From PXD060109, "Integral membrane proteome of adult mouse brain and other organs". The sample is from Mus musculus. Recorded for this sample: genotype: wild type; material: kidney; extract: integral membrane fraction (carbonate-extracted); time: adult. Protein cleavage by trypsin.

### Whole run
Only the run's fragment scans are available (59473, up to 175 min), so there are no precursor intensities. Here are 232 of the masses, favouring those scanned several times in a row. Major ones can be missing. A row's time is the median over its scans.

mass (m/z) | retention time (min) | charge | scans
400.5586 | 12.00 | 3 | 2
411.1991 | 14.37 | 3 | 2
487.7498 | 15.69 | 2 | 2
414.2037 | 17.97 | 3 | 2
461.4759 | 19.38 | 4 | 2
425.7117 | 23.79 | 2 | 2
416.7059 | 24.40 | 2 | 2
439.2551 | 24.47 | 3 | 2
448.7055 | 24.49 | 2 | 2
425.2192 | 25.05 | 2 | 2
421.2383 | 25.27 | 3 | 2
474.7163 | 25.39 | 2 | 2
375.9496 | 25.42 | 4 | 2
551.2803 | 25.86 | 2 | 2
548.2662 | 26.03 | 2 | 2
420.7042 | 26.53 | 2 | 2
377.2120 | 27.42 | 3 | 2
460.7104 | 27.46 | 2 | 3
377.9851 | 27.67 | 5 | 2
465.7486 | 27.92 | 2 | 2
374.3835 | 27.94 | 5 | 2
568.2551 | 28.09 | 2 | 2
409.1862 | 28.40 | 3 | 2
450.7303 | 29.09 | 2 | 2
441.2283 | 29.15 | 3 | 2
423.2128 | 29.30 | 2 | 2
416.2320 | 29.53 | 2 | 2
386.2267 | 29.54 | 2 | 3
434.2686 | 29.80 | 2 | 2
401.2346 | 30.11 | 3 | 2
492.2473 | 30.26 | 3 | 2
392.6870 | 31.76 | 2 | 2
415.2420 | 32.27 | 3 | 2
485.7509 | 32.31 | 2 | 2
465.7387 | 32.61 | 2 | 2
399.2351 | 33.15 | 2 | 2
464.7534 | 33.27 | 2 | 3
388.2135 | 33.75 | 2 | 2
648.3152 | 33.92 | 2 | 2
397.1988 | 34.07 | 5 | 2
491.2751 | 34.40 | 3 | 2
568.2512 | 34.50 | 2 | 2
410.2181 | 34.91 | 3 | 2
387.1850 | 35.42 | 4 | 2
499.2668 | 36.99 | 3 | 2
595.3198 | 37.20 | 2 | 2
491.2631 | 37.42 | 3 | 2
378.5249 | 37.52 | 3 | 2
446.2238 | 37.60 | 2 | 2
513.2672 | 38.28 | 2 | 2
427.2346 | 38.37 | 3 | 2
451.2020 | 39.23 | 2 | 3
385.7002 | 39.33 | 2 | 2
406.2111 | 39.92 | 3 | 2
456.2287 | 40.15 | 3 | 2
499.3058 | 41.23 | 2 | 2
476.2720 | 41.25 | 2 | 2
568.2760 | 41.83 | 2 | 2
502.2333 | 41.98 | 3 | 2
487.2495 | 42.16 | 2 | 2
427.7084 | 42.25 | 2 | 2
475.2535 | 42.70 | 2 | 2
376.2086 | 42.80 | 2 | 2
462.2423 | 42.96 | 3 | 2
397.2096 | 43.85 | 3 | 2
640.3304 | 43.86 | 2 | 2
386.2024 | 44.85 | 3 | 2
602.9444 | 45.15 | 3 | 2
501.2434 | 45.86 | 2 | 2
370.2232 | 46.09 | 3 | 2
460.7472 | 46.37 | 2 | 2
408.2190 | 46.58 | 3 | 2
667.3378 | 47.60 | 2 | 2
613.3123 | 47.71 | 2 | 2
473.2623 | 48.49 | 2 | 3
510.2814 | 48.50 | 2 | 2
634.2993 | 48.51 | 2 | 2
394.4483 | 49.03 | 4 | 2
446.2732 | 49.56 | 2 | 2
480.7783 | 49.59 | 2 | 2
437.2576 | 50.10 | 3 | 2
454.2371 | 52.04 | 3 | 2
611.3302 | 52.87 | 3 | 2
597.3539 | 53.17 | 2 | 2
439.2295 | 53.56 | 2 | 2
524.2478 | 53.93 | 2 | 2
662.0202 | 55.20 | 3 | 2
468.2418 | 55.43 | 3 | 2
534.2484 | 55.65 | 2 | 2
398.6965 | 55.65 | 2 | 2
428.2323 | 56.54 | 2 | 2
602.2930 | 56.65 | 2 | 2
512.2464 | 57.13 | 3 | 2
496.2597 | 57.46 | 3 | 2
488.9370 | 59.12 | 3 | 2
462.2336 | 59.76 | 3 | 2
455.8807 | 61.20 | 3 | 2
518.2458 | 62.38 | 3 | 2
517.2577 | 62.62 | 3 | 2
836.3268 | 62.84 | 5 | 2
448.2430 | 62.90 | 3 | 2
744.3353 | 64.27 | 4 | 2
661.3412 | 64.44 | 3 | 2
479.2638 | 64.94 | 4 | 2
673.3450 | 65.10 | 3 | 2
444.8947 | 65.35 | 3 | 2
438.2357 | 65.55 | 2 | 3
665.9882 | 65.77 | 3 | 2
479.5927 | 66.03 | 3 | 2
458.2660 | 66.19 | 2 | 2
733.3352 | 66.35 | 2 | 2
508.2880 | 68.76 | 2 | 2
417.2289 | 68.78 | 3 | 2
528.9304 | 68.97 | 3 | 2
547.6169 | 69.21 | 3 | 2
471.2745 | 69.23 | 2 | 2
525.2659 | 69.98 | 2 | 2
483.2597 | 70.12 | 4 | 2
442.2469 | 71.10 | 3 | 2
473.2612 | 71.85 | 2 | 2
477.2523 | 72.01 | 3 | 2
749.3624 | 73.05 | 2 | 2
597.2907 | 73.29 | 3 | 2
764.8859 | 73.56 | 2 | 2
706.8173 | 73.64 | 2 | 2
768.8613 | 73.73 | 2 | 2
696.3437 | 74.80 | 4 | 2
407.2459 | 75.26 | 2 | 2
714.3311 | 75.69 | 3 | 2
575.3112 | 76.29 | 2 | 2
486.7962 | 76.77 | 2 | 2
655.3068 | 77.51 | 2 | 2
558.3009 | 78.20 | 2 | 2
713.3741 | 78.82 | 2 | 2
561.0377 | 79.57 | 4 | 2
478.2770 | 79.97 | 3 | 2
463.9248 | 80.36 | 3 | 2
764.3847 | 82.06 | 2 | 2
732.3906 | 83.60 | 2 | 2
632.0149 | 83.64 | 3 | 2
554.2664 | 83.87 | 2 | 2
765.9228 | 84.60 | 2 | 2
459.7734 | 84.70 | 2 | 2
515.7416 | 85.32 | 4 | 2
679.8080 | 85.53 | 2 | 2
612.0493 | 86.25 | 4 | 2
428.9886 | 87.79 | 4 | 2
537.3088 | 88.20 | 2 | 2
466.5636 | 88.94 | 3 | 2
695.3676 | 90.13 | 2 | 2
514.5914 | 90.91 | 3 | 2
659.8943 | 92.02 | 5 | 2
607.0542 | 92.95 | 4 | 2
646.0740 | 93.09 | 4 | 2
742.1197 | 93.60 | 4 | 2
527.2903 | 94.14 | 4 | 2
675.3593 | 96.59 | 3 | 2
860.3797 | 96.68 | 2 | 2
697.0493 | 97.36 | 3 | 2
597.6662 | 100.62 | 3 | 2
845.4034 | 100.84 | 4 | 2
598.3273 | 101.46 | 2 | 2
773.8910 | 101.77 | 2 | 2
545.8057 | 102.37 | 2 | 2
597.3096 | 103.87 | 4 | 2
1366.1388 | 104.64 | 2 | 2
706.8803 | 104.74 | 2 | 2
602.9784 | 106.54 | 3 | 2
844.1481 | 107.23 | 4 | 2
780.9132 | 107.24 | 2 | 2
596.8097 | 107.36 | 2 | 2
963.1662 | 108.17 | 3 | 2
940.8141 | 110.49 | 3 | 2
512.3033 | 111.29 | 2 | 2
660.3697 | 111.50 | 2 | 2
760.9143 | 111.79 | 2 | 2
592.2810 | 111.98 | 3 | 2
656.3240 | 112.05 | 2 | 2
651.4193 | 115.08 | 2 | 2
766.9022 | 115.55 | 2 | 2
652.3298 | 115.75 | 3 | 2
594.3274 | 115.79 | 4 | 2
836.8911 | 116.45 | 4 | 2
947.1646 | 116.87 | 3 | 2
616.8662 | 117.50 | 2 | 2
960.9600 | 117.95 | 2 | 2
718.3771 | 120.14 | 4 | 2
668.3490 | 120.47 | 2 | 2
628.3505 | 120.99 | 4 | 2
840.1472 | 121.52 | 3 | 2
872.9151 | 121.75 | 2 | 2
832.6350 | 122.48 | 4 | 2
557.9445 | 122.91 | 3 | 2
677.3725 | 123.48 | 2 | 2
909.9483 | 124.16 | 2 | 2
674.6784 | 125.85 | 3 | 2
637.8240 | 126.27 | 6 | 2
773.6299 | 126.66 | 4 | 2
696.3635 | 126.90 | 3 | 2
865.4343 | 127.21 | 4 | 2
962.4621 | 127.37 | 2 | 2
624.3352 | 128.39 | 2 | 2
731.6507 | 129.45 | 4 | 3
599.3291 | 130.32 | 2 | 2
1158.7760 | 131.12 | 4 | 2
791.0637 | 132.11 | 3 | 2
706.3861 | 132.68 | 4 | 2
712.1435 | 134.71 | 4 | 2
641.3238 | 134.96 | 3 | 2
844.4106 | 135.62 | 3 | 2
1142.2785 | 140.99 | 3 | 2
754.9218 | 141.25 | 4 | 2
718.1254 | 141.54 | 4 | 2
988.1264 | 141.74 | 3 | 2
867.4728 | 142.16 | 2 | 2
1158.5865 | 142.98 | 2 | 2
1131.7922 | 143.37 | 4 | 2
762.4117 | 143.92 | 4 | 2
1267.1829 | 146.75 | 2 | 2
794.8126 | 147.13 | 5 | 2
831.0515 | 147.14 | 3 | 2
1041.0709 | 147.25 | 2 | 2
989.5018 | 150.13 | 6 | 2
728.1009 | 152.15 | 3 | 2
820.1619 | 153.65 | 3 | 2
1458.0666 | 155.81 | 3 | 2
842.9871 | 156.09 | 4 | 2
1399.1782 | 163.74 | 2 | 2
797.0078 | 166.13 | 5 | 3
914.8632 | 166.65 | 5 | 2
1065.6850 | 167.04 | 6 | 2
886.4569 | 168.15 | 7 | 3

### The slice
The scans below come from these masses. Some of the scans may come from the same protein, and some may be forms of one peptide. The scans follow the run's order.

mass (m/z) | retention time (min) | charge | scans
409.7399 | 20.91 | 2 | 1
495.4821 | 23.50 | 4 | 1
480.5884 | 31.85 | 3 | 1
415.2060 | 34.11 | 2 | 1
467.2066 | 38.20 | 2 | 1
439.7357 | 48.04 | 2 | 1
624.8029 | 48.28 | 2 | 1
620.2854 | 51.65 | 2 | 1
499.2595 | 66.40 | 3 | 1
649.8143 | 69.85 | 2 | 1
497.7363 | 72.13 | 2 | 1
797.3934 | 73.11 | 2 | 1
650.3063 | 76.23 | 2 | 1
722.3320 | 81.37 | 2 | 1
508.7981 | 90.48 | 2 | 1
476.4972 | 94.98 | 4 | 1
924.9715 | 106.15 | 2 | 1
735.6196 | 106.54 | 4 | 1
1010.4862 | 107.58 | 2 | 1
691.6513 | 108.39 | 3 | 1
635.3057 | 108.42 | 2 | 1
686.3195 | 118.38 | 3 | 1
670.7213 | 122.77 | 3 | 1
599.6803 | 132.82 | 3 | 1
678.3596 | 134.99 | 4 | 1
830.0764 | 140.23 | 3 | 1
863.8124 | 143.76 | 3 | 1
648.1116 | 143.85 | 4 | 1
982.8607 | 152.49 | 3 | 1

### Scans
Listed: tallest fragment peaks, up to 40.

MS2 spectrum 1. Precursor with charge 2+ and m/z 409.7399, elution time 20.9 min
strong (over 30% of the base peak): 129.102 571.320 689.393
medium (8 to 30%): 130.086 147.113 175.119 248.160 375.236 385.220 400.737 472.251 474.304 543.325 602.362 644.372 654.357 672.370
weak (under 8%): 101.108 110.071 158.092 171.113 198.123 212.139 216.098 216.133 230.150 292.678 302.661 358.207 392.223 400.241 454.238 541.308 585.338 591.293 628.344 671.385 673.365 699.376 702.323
Sequence: RLDSVTK
Chance of being right: 0.75
Assigned peaks: 147.11 [y1 +K] | 248.16 [y2 +T] | 385.22 [b3 +RLD] | 472.25 [b4 +S] | 571.32 [b5 +V] | 672.37 [b6 +T] | 129.10 [y1-18] | 130.09 [y1-17] | 230.15 [y2-18] | 454.24 [b4-18] | 654.36 [b6-18] | 543.33 [a5] | 644.37 [a6] | 400.74 [precursor-18^2] | 101.11 [Imm-K]

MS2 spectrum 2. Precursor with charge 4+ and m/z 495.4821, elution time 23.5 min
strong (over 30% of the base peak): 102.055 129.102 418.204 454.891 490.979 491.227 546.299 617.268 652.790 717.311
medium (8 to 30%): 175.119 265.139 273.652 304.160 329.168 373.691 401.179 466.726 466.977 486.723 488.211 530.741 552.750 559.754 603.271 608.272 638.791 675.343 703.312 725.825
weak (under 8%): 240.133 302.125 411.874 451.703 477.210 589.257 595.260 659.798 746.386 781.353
Sequence: unassigned

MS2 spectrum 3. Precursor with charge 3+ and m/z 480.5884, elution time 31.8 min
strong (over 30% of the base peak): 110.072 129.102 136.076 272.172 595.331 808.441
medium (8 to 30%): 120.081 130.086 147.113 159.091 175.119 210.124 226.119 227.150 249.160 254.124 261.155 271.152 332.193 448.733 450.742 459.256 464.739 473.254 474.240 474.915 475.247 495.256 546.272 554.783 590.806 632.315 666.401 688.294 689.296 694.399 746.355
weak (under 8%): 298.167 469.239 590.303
Sequence: NRPINVNHYANK
Chance of being right: 0.99
Assigned peaks: 147.11 [y1 +K] | 261.16 [y2 +N] | 332.19 [y3 +A] | 495.26 [y4 +Y] | 632.32 [y5 +H] | 746.36 [y6 +N] | 271.15 [b2 +NR] | 595.33 [b5 +PIN] | 298.17 [b5^2] | 694.40 [b6 +V] | 808.44 [b7 +N] | 473.25 [b8^2 +H] | 554.78 [b9^2 +Y] | 590.30 [b10^2 +A] | 129.10 [y1-18] | 130.09 [y1-17] | 254.12 [b2-17] | 464.74 [b8-17^2] | 546.27 [b9-17^2] | 666.40 [a6] | 474.92 [precursor-17^3] | 110.07 [Imm-H] | 136.08 [Imm-Y] | 475.25 [precursor-17^3 13C] | 590.81 [b10^2 13C]

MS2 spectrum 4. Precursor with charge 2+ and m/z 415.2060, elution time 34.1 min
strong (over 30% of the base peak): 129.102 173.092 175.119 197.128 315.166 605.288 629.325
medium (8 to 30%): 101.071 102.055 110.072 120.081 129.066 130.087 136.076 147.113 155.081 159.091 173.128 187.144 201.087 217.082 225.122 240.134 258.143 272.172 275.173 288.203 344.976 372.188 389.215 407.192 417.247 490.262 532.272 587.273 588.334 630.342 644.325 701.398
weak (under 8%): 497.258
Sequence: (-17.03)-QIDTNQK
Chance of being right: 0.99
Assigned peaks: 147.11 [y1 +K] | 275.17 [y2 +Q] | 389.22 [y3 +N] | 490.26 [y4 +T] | 605.29 [y5 +D] | 225.12 [b2 +(-17.03)-QI] | 129.10 [y1-18] | 130.09 [y1-17] | 258.14 [y2-17] | 372.19 [y3-17] | 587.27 [y5-18] | 197.13 [a2] | 101.07 [Imm-Q]

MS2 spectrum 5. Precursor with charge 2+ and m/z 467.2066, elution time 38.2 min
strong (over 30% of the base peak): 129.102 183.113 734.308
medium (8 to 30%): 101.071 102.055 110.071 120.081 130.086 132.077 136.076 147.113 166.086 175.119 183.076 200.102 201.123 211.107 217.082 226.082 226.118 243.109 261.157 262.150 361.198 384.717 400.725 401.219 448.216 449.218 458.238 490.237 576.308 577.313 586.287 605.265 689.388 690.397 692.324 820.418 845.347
Sequence: AQEDEWR
Chance of being right: 0.99
Assigned peaks: 175.12 [y1 +R] | 361.20 [y2 +W] | 490.24 [y3 +E] | 605.27 [y4 +D] | 734.31 [y5 +E] | 200.10 [b2 +AQ] | 845.35 [y6-17] | 183.08 [b2-17] | 101.07 [Imm-Q] | 102.06 [Imm-E]

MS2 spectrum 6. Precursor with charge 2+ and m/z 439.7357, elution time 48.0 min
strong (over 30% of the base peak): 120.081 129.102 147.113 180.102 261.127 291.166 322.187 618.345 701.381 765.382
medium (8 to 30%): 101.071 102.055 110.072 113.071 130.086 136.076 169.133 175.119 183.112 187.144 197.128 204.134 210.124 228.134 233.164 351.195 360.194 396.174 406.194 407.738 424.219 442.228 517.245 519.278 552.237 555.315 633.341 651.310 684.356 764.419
Sequence: IM(+15.99)VLDSGK
Chance of being right: 0.99
Assigned peaks: 147.11 [y1 +K] | 204.13 [y2 +G] | 291.17 [y3 +S] | 406.19 [y4 +D] | 519.28 [y5 +L] | 618.35 [y6 +V] | 765.38 [y7 +M(+15.99)] | 261.13 [b2 +IM(+15.99)] | 360.19 [b3 +V] | 129.10 [y1-18] | 130.09 [y1-17] | 701.38 [y7-64] | 197.13 [b2-64] | 407.74 [precursor-64^2]

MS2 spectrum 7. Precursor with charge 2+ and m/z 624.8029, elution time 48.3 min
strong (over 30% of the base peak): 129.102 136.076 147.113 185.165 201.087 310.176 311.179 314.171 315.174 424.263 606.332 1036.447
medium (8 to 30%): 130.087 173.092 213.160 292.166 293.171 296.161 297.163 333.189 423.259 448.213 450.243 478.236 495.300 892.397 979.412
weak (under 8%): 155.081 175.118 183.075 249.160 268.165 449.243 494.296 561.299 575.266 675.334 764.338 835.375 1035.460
Sequence: VIGSGC(+57.02)NLDSAR
Chance of being right: 0.99
Assigned peaks: 175.12 [y1 +R] | 333.19 [y3 +SA] | 448.21 [y4 +D] | 561.30 [y5 +L] | 675.33 [y6 +N] | 835.38 [y7 +C(+57.02)] | 892.40 [y8 +G] | 979.41 [y9 +S] | 1036.45 [y10 +G] | 575.27 [y11^2 +I] | 213.16 [b2 +VI] | 315.17 [y3-18] | 185.17 [a2]

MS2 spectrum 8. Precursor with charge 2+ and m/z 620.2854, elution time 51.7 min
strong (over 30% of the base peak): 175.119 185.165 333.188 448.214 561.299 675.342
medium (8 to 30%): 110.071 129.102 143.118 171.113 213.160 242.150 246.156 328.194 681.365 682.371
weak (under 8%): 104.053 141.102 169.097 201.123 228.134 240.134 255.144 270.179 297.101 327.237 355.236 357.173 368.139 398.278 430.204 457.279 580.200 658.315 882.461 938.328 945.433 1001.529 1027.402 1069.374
Against scan 7, this peptide measures about 9.04 Da lighter. Recurring here: scan 7's b2, y1, y3, y4, y5 and y6. Moved by the same mass: that scan's y10 to 1027.40.
Sequence: VIGSGC(+47.98)NLDSAR
Chance of being right: 0.85
Assigned peaks: 175.12 [y1 +R] | 246.16 [y2 +A] | 333.19 [y3 +S] | 448.21 [y4 +D] | 561.30 [y5 +L] | 675.34 [y6 +N] | 1027.40 [y10] | 213.16 [b2 +VI] | 270.18 [b3 +G] | 430.20 [y4-18] | 658.32 [y6-17] | 185.17 [a2] | 143.12 [internal IG-28] | 171.11 [internal IG] | 228.13 [internal NL]

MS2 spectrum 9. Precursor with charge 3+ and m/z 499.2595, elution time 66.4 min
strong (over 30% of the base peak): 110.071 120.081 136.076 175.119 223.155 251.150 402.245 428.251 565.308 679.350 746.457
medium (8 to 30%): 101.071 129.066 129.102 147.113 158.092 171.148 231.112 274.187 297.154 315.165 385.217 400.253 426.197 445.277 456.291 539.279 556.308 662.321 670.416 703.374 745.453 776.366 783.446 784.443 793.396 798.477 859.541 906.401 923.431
Sequence: KGEIQFNNYQVR
Chance of being right: 0.99
Assigned peaks: 175.12 [y1 +R] | 274.19 [y2 +V] | 402.25 [y3 +Q] | 565.31 [y4 +Y] | 679.35 [y5 +N] | 793.40 [y6 +N] | 315.17 [b3 +KGE] | 428.25 [b4 +I] | 556.31 [b5 +Q] | 703.37 [b6 +F] | 158.09 [y1-17] | 385.22 [y3-17] | 662.32 [y5-17] | 776.37 [y6-17] | 923.43 [y7-17] | 297.15 [b3-18] | 539.28 [b5-17] | 400.25 [a4] | 101.07 [Imm-Q] | 120.08 [Imm-F] | 136.08 [Imm-Y]

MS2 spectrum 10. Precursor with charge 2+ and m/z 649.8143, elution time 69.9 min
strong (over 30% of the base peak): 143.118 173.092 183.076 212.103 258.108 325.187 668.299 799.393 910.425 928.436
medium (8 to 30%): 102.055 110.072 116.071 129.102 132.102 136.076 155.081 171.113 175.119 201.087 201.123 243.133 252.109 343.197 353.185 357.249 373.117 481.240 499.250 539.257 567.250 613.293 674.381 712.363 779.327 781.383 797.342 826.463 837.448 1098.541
Sequence: EAGIESVNHTEL
Chance of being right: 0.99
Assigned peaks: 132.10 [y1 +L] | 499.25 [y4 +HTE] | 613.29 [y5 +N] | 712.36 [y6 +V] | 799.39 [y7 +S] | 928.44 [y8 +E] | 1098.54 [y10 +GI] | 201.09 [b2 +EA] | 258.11 [b3 +G] | 243.13 [y2-18] | 481.24 [y4-18] | 781.38 [y7-18] | 910.43 [y8-18] | 183.08 [b2-18] | 353.19 [b4-18] | 102.06 [a1] | 173.09 [a2] | 143.12 [internal GI-28] | 171.11 [internal GI] | 252.11 [internal NH] | 110.07 [Imm-H]

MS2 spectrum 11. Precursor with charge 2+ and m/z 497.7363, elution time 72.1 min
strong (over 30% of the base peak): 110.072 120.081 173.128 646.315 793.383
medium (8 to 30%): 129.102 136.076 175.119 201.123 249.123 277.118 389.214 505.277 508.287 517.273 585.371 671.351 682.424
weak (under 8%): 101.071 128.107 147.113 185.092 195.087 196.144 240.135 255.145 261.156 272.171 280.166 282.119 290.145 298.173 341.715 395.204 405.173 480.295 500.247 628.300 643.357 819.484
Sequence: M(+15.99)NLDPFNK
Chance of being right: 0.90
Assigned peaks: 147.11 [y1 +K] | 261.16 [y2 +N] | 505.28 [y4 +PF] | 129.10 [y1-18] | 120.08 [Imm-F]
Looks chimeric with: HGSIIYHPSLLPR [z=3] - 175.12 [y1] | 195.09 [b2] | 272.17 [y2] | 282.12 [b3] | 395.20 [b4] | 508.29 [b5] | 585.37 [y5] | 671.35 [b6] | 682.42 [y6] | 819.48 [y7]

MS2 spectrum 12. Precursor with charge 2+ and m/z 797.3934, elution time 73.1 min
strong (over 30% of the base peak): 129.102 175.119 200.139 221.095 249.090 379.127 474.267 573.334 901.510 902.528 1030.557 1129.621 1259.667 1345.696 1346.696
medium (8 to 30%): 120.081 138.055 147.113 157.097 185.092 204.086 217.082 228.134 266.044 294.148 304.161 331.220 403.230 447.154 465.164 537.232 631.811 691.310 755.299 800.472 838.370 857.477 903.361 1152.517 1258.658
Sequence: M(+15.99)TSEVETNIVAVER
Chance of being right: 0.99
Assigned peaks: 175.12 [y1 +R] | 304.16 [y2 +E] | 403.23 [y3 +V] | 474.27 [y4 +A] | 573.33 [y5 +V] | 901.51 [y8 +TNI] | 1030.56 [y9 +E] | 1129.62 [y10 +V] | 1258.66 [y11 +E] | 1345.70 [y12 +S] | 249.09 [b2 +M(+15.99)T] | 465.16 [b4 +SE] | 185.09 [b2-64] | 447.15 [b4-18] | 221.10 [a2] | 200.14 [internal NI-28] | 217.08 [internal SE] | 228.13 [internal NI] | 1259.67 [y11 13C] | 1346.70 [y12 13C]

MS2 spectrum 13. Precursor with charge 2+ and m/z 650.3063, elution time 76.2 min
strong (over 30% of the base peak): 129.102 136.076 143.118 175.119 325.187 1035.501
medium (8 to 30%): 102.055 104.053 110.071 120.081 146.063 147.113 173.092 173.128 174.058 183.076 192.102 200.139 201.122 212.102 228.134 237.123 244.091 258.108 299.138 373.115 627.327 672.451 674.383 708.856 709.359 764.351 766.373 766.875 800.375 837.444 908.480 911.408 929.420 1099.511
Against scan 10, this peptide measures about 0.98 Da heavier. Shared peaks include that scan's b3. Moved by the same mass: scan 10's y7 to 800.38, y8 to 929.42, y10 to 1099.51.
Sequence: EAGIESVN(+0.98)HTEL
Chance of being right: 0.70
Assigned peaks: 800.38 [y7] | 929.42 [y8 +E] | 1099.51 [y10 +GI] | 258.11 [b3 +EAG] | 911.41 [y8-18] | 183.08 [b2-18] | 102.06 [a1] | 173.09 [a2] | 110.07 [Imm-H]

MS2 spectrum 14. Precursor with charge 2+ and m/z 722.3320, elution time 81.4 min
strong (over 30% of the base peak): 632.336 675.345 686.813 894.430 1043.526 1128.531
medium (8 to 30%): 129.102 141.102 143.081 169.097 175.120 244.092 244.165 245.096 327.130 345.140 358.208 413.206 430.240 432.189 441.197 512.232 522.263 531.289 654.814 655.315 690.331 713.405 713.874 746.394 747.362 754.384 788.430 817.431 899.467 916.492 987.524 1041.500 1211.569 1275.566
Sequence: APM(+15.99)SFFDTTPTGR
Chance of being right: 0.99
Assigned peaks: 175.12 [y1 +R] | 430.24 [y4 +PTG] | 531.29 [y5 +T] | 632.34 [y6 +T] | 747.36 [y7 +D] | 894.43 [y8 +F] | 1041.50 [y9 +F] | 1128.53 [y10 +S] | 1275.57 [y11 +M(+15.99)] | 686.81 [y12^2 +P] | 169.10 [b2 +AP] | 1211.57 [y11-64] | 654.81 [y12-64^2] | 141.10 [a2] | 690.33 [precursor-64^2] | 655.32 [y12-64^2 13C]
Looks chimeric with: QDTLAQIPGYNPK [z=2] - 244.09 [b2] | 244.17 [y2] | 345.14 [b3] | 358.21 [y3] | 675.35 [y6] | 788.43 [y7] | 916.49 [y8] | 987.52 [y9]

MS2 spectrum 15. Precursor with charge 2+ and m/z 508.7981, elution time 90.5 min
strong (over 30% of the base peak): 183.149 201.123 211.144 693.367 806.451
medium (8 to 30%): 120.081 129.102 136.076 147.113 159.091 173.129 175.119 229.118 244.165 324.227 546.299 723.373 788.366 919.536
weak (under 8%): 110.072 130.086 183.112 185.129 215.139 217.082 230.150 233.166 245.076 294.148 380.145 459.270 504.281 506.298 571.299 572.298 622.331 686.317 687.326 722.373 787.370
Sequence: PILFSGNLR
Chance of being right: 0.99
Assigned peaks: 175.12 [y1 +R] | 459.27 [y4 +GNL] | 546.30 [y5 +S] | 693.37 [y6 +F] | 806.45 [y7 +L] | 919.54 [y8 +I] | 211.14 [b2 +PI] | 324.23 [b3 +L] | 183.15 [a2] | 120.08 [Imm-F]

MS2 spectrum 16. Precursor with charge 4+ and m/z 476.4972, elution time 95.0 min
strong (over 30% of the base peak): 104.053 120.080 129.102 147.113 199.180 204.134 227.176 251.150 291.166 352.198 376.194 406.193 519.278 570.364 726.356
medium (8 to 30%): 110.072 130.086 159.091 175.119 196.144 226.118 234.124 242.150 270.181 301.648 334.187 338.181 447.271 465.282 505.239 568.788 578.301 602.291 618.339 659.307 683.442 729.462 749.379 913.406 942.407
Relative to scan 6, this peptide measures about 1024.50 Da heavier. Shared peaks include that scan's y1, y2, y3, y4, y5 and y6.
Sequence: LHTIMDSDKIMVLDSGK
Chance of being right: 0.99
Assigned peaks: 147.11 [y1 +K] | 204.13 [y2 +G] | 291.17 [y3 +S] | 406.19 [y4 +D] | 519.28 [y5 +L] | 618.34 [y6 +V] | 749.38 [y7 +M] | 251.15 [b2 +LH] | 352.20 [b3 +T] | 465.28 [b4 +I] | 913.41 [b8] | 129.10 [y1-18] | 130.09 [y1-17] | 334.19 [b3-18] | 447.27 [b4-18] | 568.79 [b10-18^2] | 104.05 [Imm-M] | 110.07 [Imm-H]
Looks chimeric with: LIIQWNGPESNR [z=3] - 175.12 [y1] | 227.18 [b2] | 376.19 [y3] | 505.24 [y4] | 602.29 [y5] | 659.31 [y6]

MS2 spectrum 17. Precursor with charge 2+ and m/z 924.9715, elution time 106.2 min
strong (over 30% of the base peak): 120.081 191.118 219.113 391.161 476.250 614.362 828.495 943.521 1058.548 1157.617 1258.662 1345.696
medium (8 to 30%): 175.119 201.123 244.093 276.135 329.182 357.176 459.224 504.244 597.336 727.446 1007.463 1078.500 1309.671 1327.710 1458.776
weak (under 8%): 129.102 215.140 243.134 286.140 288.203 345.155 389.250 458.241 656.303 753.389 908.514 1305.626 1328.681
Sequence: FAGDISTVDDTLPQTLR
Chance of being right: 0.99
Assigned peaks: 175.12 [y1 +R] | 288.20 [y2 +L] | 389.25 [y3 +T] | 614.36 [y5 +PQ] | 727.45 [y6 +L] | 828.50 [y7 +T] | 943.52 [y8 +D] | 1058.55 [y9 +D] | 1157.62 [y10 +V] | 1258.66 [y11 +T] | 1345.70 [y12 +S] | 1458.78 [y13 +I] | 219.11 [b2 +FA] | 276.14 [b3 +G] | 391.16 [b4 +D] | 504.24 [b5 +I] | 597.34 [y5-17] | 1328.68 [y12-17] | 191.12 [a2] | 476.25 [a5] | 201.12 [internal IS] | 215.14 [internal TL] | 244.09 [internal AGD] | 286.14 [internal GDI] | 357.18 [internal AGDI] | 120.08 [Imm-F]

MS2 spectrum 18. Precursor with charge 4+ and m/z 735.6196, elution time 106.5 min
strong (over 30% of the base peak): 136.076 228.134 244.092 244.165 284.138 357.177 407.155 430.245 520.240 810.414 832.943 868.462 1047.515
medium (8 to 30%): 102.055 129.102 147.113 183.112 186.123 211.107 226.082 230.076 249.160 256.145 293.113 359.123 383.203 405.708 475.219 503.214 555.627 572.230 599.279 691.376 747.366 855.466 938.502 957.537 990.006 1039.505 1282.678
Sequence: INEYINVDNEAPWVTDKKPPADWPK
Chance of being right: 0.99
Assigned peaks: 147.11 [y1 +K] | 244.17 [y2 +P] | 430.25 [y3 +W] | 810.41 [y7] | 405.71 [y7^2] | 938.50 [y8 +K] | 1282.68 [y11 +TDK] | 691.38 [y12^2 +V] | 832.94 [y14^2 +PW] | 555.63 [y14^3] | 868.46 [y15^2 +A] | 990.01 [y17^2 +NE] | 1047.52 [y18^2 +D] | 228.13 [b2 +IN] | 357.18 [b3 +E] | 520.24 [b4 +Y] | 747.37 [b6 +IN] | 129.10 [y1-18] | 599.28 [y5-17] | 211.11 [b2-17] | 503.21 [b4-17] | 226.08 [internal NE-18] | 230.08 [internal DN] | 244.09 [internal NE] | 256.15 [internal PW-28] | 284.14 [internal PW] | 293.11 [internal EY] | 407.16 [internal NEY] | 102.06 [Imm-E] | 136.08 [Imm-Y]

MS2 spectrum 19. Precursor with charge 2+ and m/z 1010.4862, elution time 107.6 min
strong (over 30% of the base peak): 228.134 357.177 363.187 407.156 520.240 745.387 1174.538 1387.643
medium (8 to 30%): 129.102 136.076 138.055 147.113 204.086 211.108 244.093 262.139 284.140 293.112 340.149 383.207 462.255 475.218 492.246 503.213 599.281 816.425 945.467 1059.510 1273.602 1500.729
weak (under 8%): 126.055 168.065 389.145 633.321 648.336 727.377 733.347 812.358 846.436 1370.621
Relative to scan 18, the neutral mass is about 919.49 Da lighter. Recurring here: that scan's b2, b3, b4 and y1. Shifted by that mass: that scan's y11 to 363.19 (y3 here).
Sequence: INEYINVDNEAPWVTDK
Chance of being right: 0.99
Assigned peaks: 147.11 [y1 +K] | 262.14 [y2 +D] | 363.19 [y3 +T] | 462.26 [y4 +V] | 648.34 [y5 +W] | 745.39 [y6 +P] | 816.43 [y7 +A] | 945.47 [y8 +E] | 1059.51 [y9 +N] | 1174.54 [y10 +D] | 1273.60 [y11 +V] | 1387.64 [y12 +N] | 1500.73 [y13 +I] | 228.13 [b2 +IN] | 357.18 [b3 +E] | 520.24 [b4 +Y] | 633.32 [b5 +I] | 846.44 [b7 +NV] | 129.10 [y1-18] | 727.38 [y6-18] | 1370.62 [y12-17] | 211.11 [b2-17] | 340.15 [b3-17] | 503.21 [b4-17] | 492.25 [a4] | 244.09 [internal NE] | 284.14 [internal PW] | 293.11 [internal EY] | 383.21 [internal PWV] | 389.15 [internal NEY-18] | 407.16 [internal NEY] | 599.28 [internal PWVTD] | 136.08 [Imm-Y]

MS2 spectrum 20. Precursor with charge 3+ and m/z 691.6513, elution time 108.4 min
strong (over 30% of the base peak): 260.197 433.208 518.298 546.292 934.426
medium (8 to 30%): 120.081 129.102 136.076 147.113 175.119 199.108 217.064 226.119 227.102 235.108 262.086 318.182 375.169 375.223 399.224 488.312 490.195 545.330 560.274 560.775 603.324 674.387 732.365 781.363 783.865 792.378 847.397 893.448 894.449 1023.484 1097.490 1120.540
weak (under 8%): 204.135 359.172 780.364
Sequence: M(+15.99)NLDPFNKYSDEEIWR
Chance of being right: 0.99
Assigned peaks: 175.12 [y1 +R] | 603.32 [y4 +EIW] | 732.37 [y5 +E] | 847.40 [y6 +D] | 934.43 [y7 +S] | 1097.49 [y8 +Y] | 792.38 [y12^2] | 262.09 [b2 +M(+15.99)N] | 375.17 [b3 +L] | 490.20 [b4 +D] | 783.87 [y12-17^2] | 359.17 [internal PFN] | 120.08 [Imm-F] | 136.08 [Imm-Y]

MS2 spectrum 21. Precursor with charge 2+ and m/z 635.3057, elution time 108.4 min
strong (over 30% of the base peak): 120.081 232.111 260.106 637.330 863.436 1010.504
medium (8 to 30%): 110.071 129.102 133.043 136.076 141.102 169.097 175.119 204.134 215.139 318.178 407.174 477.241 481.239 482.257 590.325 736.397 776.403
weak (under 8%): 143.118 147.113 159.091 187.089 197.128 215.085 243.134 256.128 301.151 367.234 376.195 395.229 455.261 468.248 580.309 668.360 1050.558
Sequence: C(+57.02)VFSWITSNR
Chance of being right: 0.99
Assigned peaks: 175.12 [y1 +R] | 376.20 [y3 +SN] | 477.24 [y4 +T] | 590.33 [y5 +I] | 776.40 [y6 +W] | 863.44 [y7 +S] | 1010.50 [y8 +F] | 260.11 [b2 +C(+57.02)V] | 407.17 [b3 +F] | 133.04 [a1] | 232.11 [a2] | 197.13 [internal IT-18] | 215.14 [internal IT] | 120.08 [Imm-F] | 159.09 [Imm-W]
Looks chimeric with: ELGLSSVPASGGLVGVYNGK [z=3] - 147.11 [y1] | 204.13 [y2] | 243.13 [b2] | 318.18 [y3] | 481.24 [y4] | 580.31 [y5] | 637.33 [y6] | 736.40 [y7] | 1050.56 [y11]

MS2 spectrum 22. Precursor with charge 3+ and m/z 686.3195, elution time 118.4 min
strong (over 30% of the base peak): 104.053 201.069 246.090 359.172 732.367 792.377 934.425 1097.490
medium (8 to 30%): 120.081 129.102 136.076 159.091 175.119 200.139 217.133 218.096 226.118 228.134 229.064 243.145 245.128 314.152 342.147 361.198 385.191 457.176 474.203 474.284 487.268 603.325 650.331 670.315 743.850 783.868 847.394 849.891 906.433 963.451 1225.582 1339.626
Against scan 20, the neutral mass is about 16.00 Da lighter. Shared peaks include scan 20's y1, y4, y5, y6, y7, y8 and y12^2. Shifted by that mass: scan 20's b2 to 246.09, b3 to 359.17, b4 to 474.20.
Sequence: MNLDPFNKYSDEEIWR
Chance of being right: 0.99
Assigned peaks: 175.12 [y1 +R] | 361.20 [y2 +W] | 474.28 [y3 +I] | 603.33 [y4 +E] | 732.37 [y5 +E] | 847.39 [y6 +D] | 934.43 [y7 +S] | 1097.49 [y8 +Y] | 1225.58 [y9 +K] | 1339.63 [y10 +N] | 670.32 [y10^2] | 743.85 [y11^2 +F] | 792.38 [y12^2 +P] | 849.89 [y13^2 +D] | 906.43 [y14^2 +L] | 963.45 [y15^2 +N] | 246.09 [b2 +MN] | 359.17 [b3 +L] | 474.20 [b4 +D] | 783.87 [y12-17^2] | 229.06 [b2-17] | 342.15 [b3-17] | 457.18 [b4-17] | 218.10 [a2] | 200.14 [internal NL-28] | 217.13 [internal PF-28] | 228.13 [internal NL] | 243.15 [internal NK] | 245.13 [internal PF] | 487.27 [internal PFNK] | 650.33 [internal PFNKY] | 104.05 [Imm-M] | 120.08 [Imm-F] | 136.08 [Imm-Y] | 159.09 [Imm-W]

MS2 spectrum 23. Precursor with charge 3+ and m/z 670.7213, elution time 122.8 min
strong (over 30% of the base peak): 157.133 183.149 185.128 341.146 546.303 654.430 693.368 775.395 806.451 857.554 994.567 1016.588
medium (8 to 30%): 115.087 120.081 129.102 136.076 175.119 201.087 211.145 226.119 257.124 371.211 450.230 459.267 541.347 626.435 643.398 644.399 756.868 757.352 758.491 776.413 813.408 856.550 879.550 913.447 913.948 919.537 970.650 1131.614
Compared with scan 15, this peptide measures about 993.56 Da heavier. Shared peaks include that scan's y1, y4, y5, y6, y7 and y8.
Sequence: GRLTIIPQDPILFSGNLR
Chance of being right: 0.99
Assigned peaks: 175.12 [y1 +R] | 459.27 [y4 +GNL] | 546.30 [y5 +S] | 693.37 [y6 +F] | 806.45 [y7 +L] | 919.54 [y8 +I] | 1016.59 [y9 +P] | 1131.61 [y10 +D] | 541.35 [b5] | 654.43 [b6 +I] | 994.57 [b9 +PQD] | 626.44 [a6] | 183.15 [internal IP-28] | 211.15 [internal IP] | 226.12 [internal PQ] | 341.15 [internal PQD] | 120.08 [Imm-F]

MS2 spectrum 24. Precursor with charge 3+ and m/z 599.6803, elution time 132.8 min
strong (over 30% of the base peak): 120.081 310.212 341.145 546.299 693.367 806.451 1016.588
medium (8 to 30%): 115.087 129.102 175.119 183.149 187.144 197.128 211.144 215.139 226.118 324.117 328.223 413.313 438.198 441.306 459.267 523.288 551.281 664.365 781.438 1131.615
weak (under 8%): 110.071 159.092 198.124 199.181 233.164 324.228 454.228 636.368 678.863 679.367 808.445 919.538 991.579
Relative to scan 23, this peptide measures about 213.12 Da lighter. The peaks in common include that scan's y1, y4, y5, y6, y7, y8, y9 and y10. Shifted by that mass: that scan's b5 to 328.22 (b3 here), b6 to 441.31 (b4 here), b9 to 781.44 (b7 here).
Sequence: LTIIPQDPILFSGNLR
Chance of being right: 0.99
Assigned peaks: 175.12 [y1 +R] | 459.27 [y4 +GNL] | 546.30 [y5 +S] | 693.37 [y6 +F] | 806.45 [y7 +L] | 919.54 [y8 +I] | 1016.59 [y9 +P] | 1131.62 [y10 +D] | 678.86 [y12^2 +PQ] | 215.14 [b2 +LT] | 328.22 [b3 +I] | 441.31 [b4 +I] | 781.44 [b7 +PQD] | 991.58 [b9 +PI] | 197.13 [b2-18] | 310.21 [b3-18] | 187.14 [a2] | 413.31 [a4] | 183.15 [internal IP-28] | 198.12 [internal PQ-28] | 211.14 [internal IP] | 226.12 [internal PQ] | 324.23 [internal IIP] | 341.15 [internal PQD] | 438.20 [internal PQDP] | 454.23 [internal IPQD] | 551.28 [internal PQDPI] | 664.37 [internal PQDPIL] | 120.08 [Imm-F] | 679.37 [y12^2 13C]

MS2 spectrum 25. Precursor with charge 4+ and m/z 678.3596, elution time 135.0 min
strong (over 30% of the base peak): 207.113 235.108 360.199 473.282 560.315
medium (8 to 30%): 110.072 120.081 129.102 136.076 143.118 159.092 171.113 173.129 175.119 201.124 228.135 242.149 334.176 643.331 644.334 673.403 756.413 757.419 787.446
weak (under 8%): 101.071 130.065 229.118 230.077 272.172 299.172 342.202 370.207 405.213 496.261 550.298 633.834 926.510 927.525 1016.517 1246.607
Sequence: SFVAGLQLGLLHEVTEGGDNLSIGQR
Chance of being right: 0.90
Assigned peaks: 175.12 [y1 +R] | 360.20 [y3 +GQ] | 473.28 [y4 +I] | 560.32 [y5 +S] | 673.40 [y6 +L] | 787.45 [y7 +N] | 1016.52 [y10 +GGD] | 1246.61 [y12 +TE] | 235.11 [b2 +SF] | 334.18 [b3 +V] | 405.21 [b4 +A] | 207.11 [a2] | 143.12 [internal VA-28] | 171.11 [internal VA] | 173.13 [internal VT-28] | 201.12 [internal VT] | 228.14 [internal NL] | 229.12 [internal EV] | 230.08 [internal DN] | 242.15 [internal LQ] | 299.17 [internal GLQ] | 370.21 [internal AGLQ] | 101.07 [Imm-Q] | 110.07 [Imm-H] | 120.08 [Imm-F]

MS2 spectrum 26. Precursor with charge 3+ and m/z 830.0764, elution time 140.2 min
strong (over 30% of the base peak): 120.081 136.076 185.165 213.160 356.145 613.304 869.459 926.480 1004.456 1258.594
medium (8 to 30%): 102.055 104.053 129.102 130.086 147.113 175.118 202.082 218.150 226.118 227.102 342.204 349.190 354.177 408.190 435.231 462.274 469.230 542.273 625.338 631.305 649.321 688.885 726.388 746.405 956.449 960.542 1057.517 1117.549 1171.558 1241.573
Sequence: IVEYGSPEELLSNMGPFYLMAK
Chance of being right: 0.99
Assigned peaks: 147.11 [y1 +K] | 218.15 [y2 +A] | 349.19 [y3 +M] | 462.27 [y4 +L] | 625.34 [y5 +Y] | 869.46 [y7 +PF] | 435.23 [y7^2] | 926.48 [y8 +G] | 1057.52 [y9 +M] | 1171.56 [y10 +N] | 1258.59 [y11 +S] | 213.16 [b2 +IV] | 342.20 [b3 +E] | 649.32 [b6 +YGS] | 1004.46 [b9 +PEE] | 1117.55 [b10 +L] | 129.10 [y1-18] | 130.09 [y1-17] | 1241.57 [y11-17] | 631.31 [b6-18] | 185.17 [a2] | 202.08 [internal SN] | 227.10 [internal PE] | 356.15 [internal PEE] | 408.19 [internal PFY] | 469.23 [internal PEEL] | 102.06 [Imm-E] | 104.05 [Imm-M] | 120.08 [Imm-F] | 136.08 [Imm-Y]

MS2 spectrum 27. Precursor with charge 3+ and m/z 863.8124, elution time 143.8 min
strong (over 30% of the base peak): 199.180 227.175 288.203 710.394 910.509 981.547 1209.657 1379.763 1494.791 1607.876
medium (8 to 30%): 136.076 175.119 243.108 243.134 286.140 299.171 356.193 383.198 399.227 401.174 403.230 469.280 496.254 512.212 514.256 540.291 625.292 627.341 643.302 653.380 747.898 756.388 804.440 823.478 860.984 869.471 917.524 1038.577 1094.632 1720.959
Sequence: ILESAGGQIIIDGIDIASIGLHDLR
Chance of being right: 0.99
Assigned peaks: 175.12 [y1 +R] | 288.20 [y2 +L] | 403.23 [y3 +D] | 540.29 [y4 +H] | 710.39 [y6 +GL] | 823.48 [y7 +I] | 910.51 [y8 +S] | 981.55 [y9 +A] | 1094.63 [y10 +I] | 1209.66 [y11 +D] | 1379.76 [y13 +GI] | 1494.79 [y14 +D] | 747.90 [y14^2] | 1607.88 [y15 +I] | 804.44 [y15^2] | 1720.96 [y16 +I] | 860.98 [y16^2] | 917.52 [y17^2 +I] | 1038.58 [y20^2 +GGQ] | 227.18 [b2 +IL] | 756.39 [b8] | 869.47 [b9 +I] | 199.18 [a2] | 243.11 [internal GGQ] | 243.13 [internal LE] | 286.14 [internal IDG] | 299.17 [internal GQI] | 356.19 [internal GGQI]

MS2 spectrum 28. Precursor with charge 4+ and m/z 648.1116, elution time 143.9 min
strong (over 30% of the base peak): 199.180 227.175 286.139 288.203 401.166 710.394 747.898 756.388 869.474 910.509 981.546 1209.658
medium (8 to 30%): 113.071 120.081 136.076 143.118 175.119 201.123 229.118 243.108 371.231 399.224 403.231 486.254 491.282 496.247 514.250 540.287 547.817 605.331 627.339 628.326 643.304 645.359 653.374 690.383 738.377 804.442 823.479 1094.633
The same neutral mass as scan 27, in a different charge state and at about the same time. Recurring here: that scan's y6, y7, y8, y9, y10, y11, y14^2 and y15^2.
Sequence: ILESAGGQIIIDGIDIASIGLHDLR
Chance of being right: 0.99
Assigned peaks: 175.12 [y1 +R] | 288.20 [y2 +L] | 403.23 [y3 +D] | 540.29 [y4 +H] | 653.37 [y5 +L] | 710.39 [y6 +G] | 823.48 [y7 +I] | 910.51 [y8 +S] | 981.55 [y9 +A] | 491.28 [y9^2] | 1094.63 [y10 +I] | 547.82 [y10^2] | 1209.66 [y11 +D] | 605.33 [y11^2] | 690.38 [y13^2 +GI] | 747.90 [y14^2 +D] | 804.44 [y15^2 +I] | 227.18 [b2 +IL] | 628.33 [b7] | 756.39 [b8 +Q] | 869.47 [b9 +I] | 738.38 [b8-18] | 199.18 [a2] | 201.12 [internal SI] | 229.12 [internal ID] | 243.11 [internal GGQ] | 286.14 [internal IDG] | 371.23 [internal SIGL] | 399.22 [internal IIDG] | 401.17 [internal DGID]

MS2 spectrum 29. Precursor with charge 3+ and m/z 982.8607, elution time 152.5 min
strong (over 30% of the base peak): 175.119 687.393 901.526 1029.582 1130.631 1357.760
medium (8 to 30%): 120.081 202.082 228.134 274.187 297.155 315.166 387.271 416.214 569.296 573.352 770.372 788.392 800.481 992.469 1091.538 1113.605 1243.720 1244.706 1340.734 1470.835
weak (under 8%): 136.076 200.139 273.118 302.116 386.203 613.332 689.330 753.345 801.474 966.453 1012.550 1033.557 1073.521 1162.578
Sequence: NSLTGDTVGFVLSNALNITQTLNWLVR
Chance of being right: 0.99
Assigned peaks: 175.12 [y1 +R] | 274.19 [y2 +V] | 387.27 [y3 +L] | 573.35 [y4 +W] | 687.39 [y5 +N] | 800.48 [y6 +L] | 901.53 [y7 +T] | 1029.58 [y8 +Q] | 1130.63 [y9 +T] | 1243.72 [y10 +I] | 1357.76 [y11 +N] | 1470.84 [y12 +L] | 202.08 [b2 +NS] | 315.17 [b3 +L] | 416.21 [b4 +T] | 992.47 [b10] | 1091.54 [b11 +V] | 1012.55 [y8-17] | 1113.61 [y9-17] | 1340.73 [y11-17] | 297.16 [b3-18] | 770.37 [b8-18] | 1073.52 [b11-18] | 200.14 [internal LN-28] | 228.13 [internal LN] | 273.12 [internal SNA] | 386.20 [internal LSNA] | 120.08 [Imm-F]

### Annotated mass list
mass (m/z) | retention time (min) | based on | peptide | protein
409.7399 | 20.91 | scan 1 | RLDSVTK (uncertain) | Abcc2, if the peptide is right
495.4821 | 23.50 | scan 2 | no label | -
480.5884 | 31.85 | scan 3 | NRPINVNHYANK | Ninj1
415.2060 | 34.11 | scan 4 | (-17.03)-QIDTNQK | Abcc2
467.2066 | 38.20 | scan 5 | AQEDEWR | Cox11
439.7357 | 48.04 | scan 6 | IM(+15.99)VLDSGK | Abcc2
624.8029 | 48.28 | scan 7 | VIGSGC(+57.02)NLDSAR | Ldha (or a close relative)
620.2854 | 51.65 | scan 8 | VIGSGC(+47.98)NLDSAR | Ldha (or a close relative)
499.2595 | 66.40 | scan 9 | KGEIQFNNYQVR | Abcc2
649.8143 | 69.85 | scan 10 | EAGIESVNHTEL | Abcc2
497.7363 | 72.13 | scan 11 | M(+15.99)NLDPFNK | Abcc2
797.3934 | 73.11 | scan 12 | M(+15.99)TSEVETNIVAVER | Abcc2
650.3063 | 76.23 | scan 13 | EAGIESVN(+0.98)HTEL (uncertain) | Abcc2, if the peptide is right
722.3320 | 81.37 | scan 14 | APM(+15.99)SFFDTTPTGR | Abcc2
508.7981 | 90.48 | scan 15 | PILFSGNLR | Abcc2
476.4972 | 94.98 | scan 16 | LHTIMDSDKIMVLDSGK | Abcc2
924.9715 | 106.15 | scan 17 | FAGDISTVDDTLPQTLR | Abcc2
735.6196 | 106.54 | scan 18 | INEYINVDNEAPWVTDKKPPADWPK | Abcc2
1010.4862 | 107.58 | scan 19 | INEYINVDNEAPWVTDK | Abcc2
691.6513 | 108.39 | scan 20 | M(+15.99)NLDPFNKYSDEEIWR | Abcc2
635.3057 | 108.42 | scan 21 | C(+57.02)VFSWITSNR | Abcc2
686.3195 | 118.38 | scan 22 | MNLDPFNKYSDEEIWR | Abcc2
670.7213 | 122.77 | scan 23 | GRLTIIPQDPILFSGNLR | Abcc2
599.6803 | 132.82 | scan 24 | LTIIPQDPILFSGNLR | Abcc2
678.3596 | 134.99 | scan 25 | SFVAGLQLGLLHEVTEGGDNLSIGQR | Abcc2
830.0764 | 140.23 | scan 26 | IVEYGSPEELLSNMGPFYLMAK | Abcc2
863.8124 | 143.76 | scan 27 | ILESAGGQIIIDGIDIASIGLHDLR | Abcc2
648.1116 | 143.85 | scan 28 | ILESAGGQIIIDGIDIASIGLHDLR | Abcc2
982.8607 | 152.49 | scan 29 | NSLTGDTVGFVLSNALNITQTLNWLVR | Abcc2

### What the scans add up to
- Scans 4, 6, 9, 10, 11, 12, 14, 15, 16, 17, 18, 19, 20, 21, 22, 23, 24, 25, 26, 27, 28 and 29: 20 peptides of ATP-binding cassette sub-family C member 2 (Abcc2, Q8VI47). These scans cover residues 1065-1077, 1082-1098, 1187-1203, 1229-1306, 1348-1406, 1415-1440 and 1493-1543 of its 1543 residues. Scans 1 and 13 may belong here too.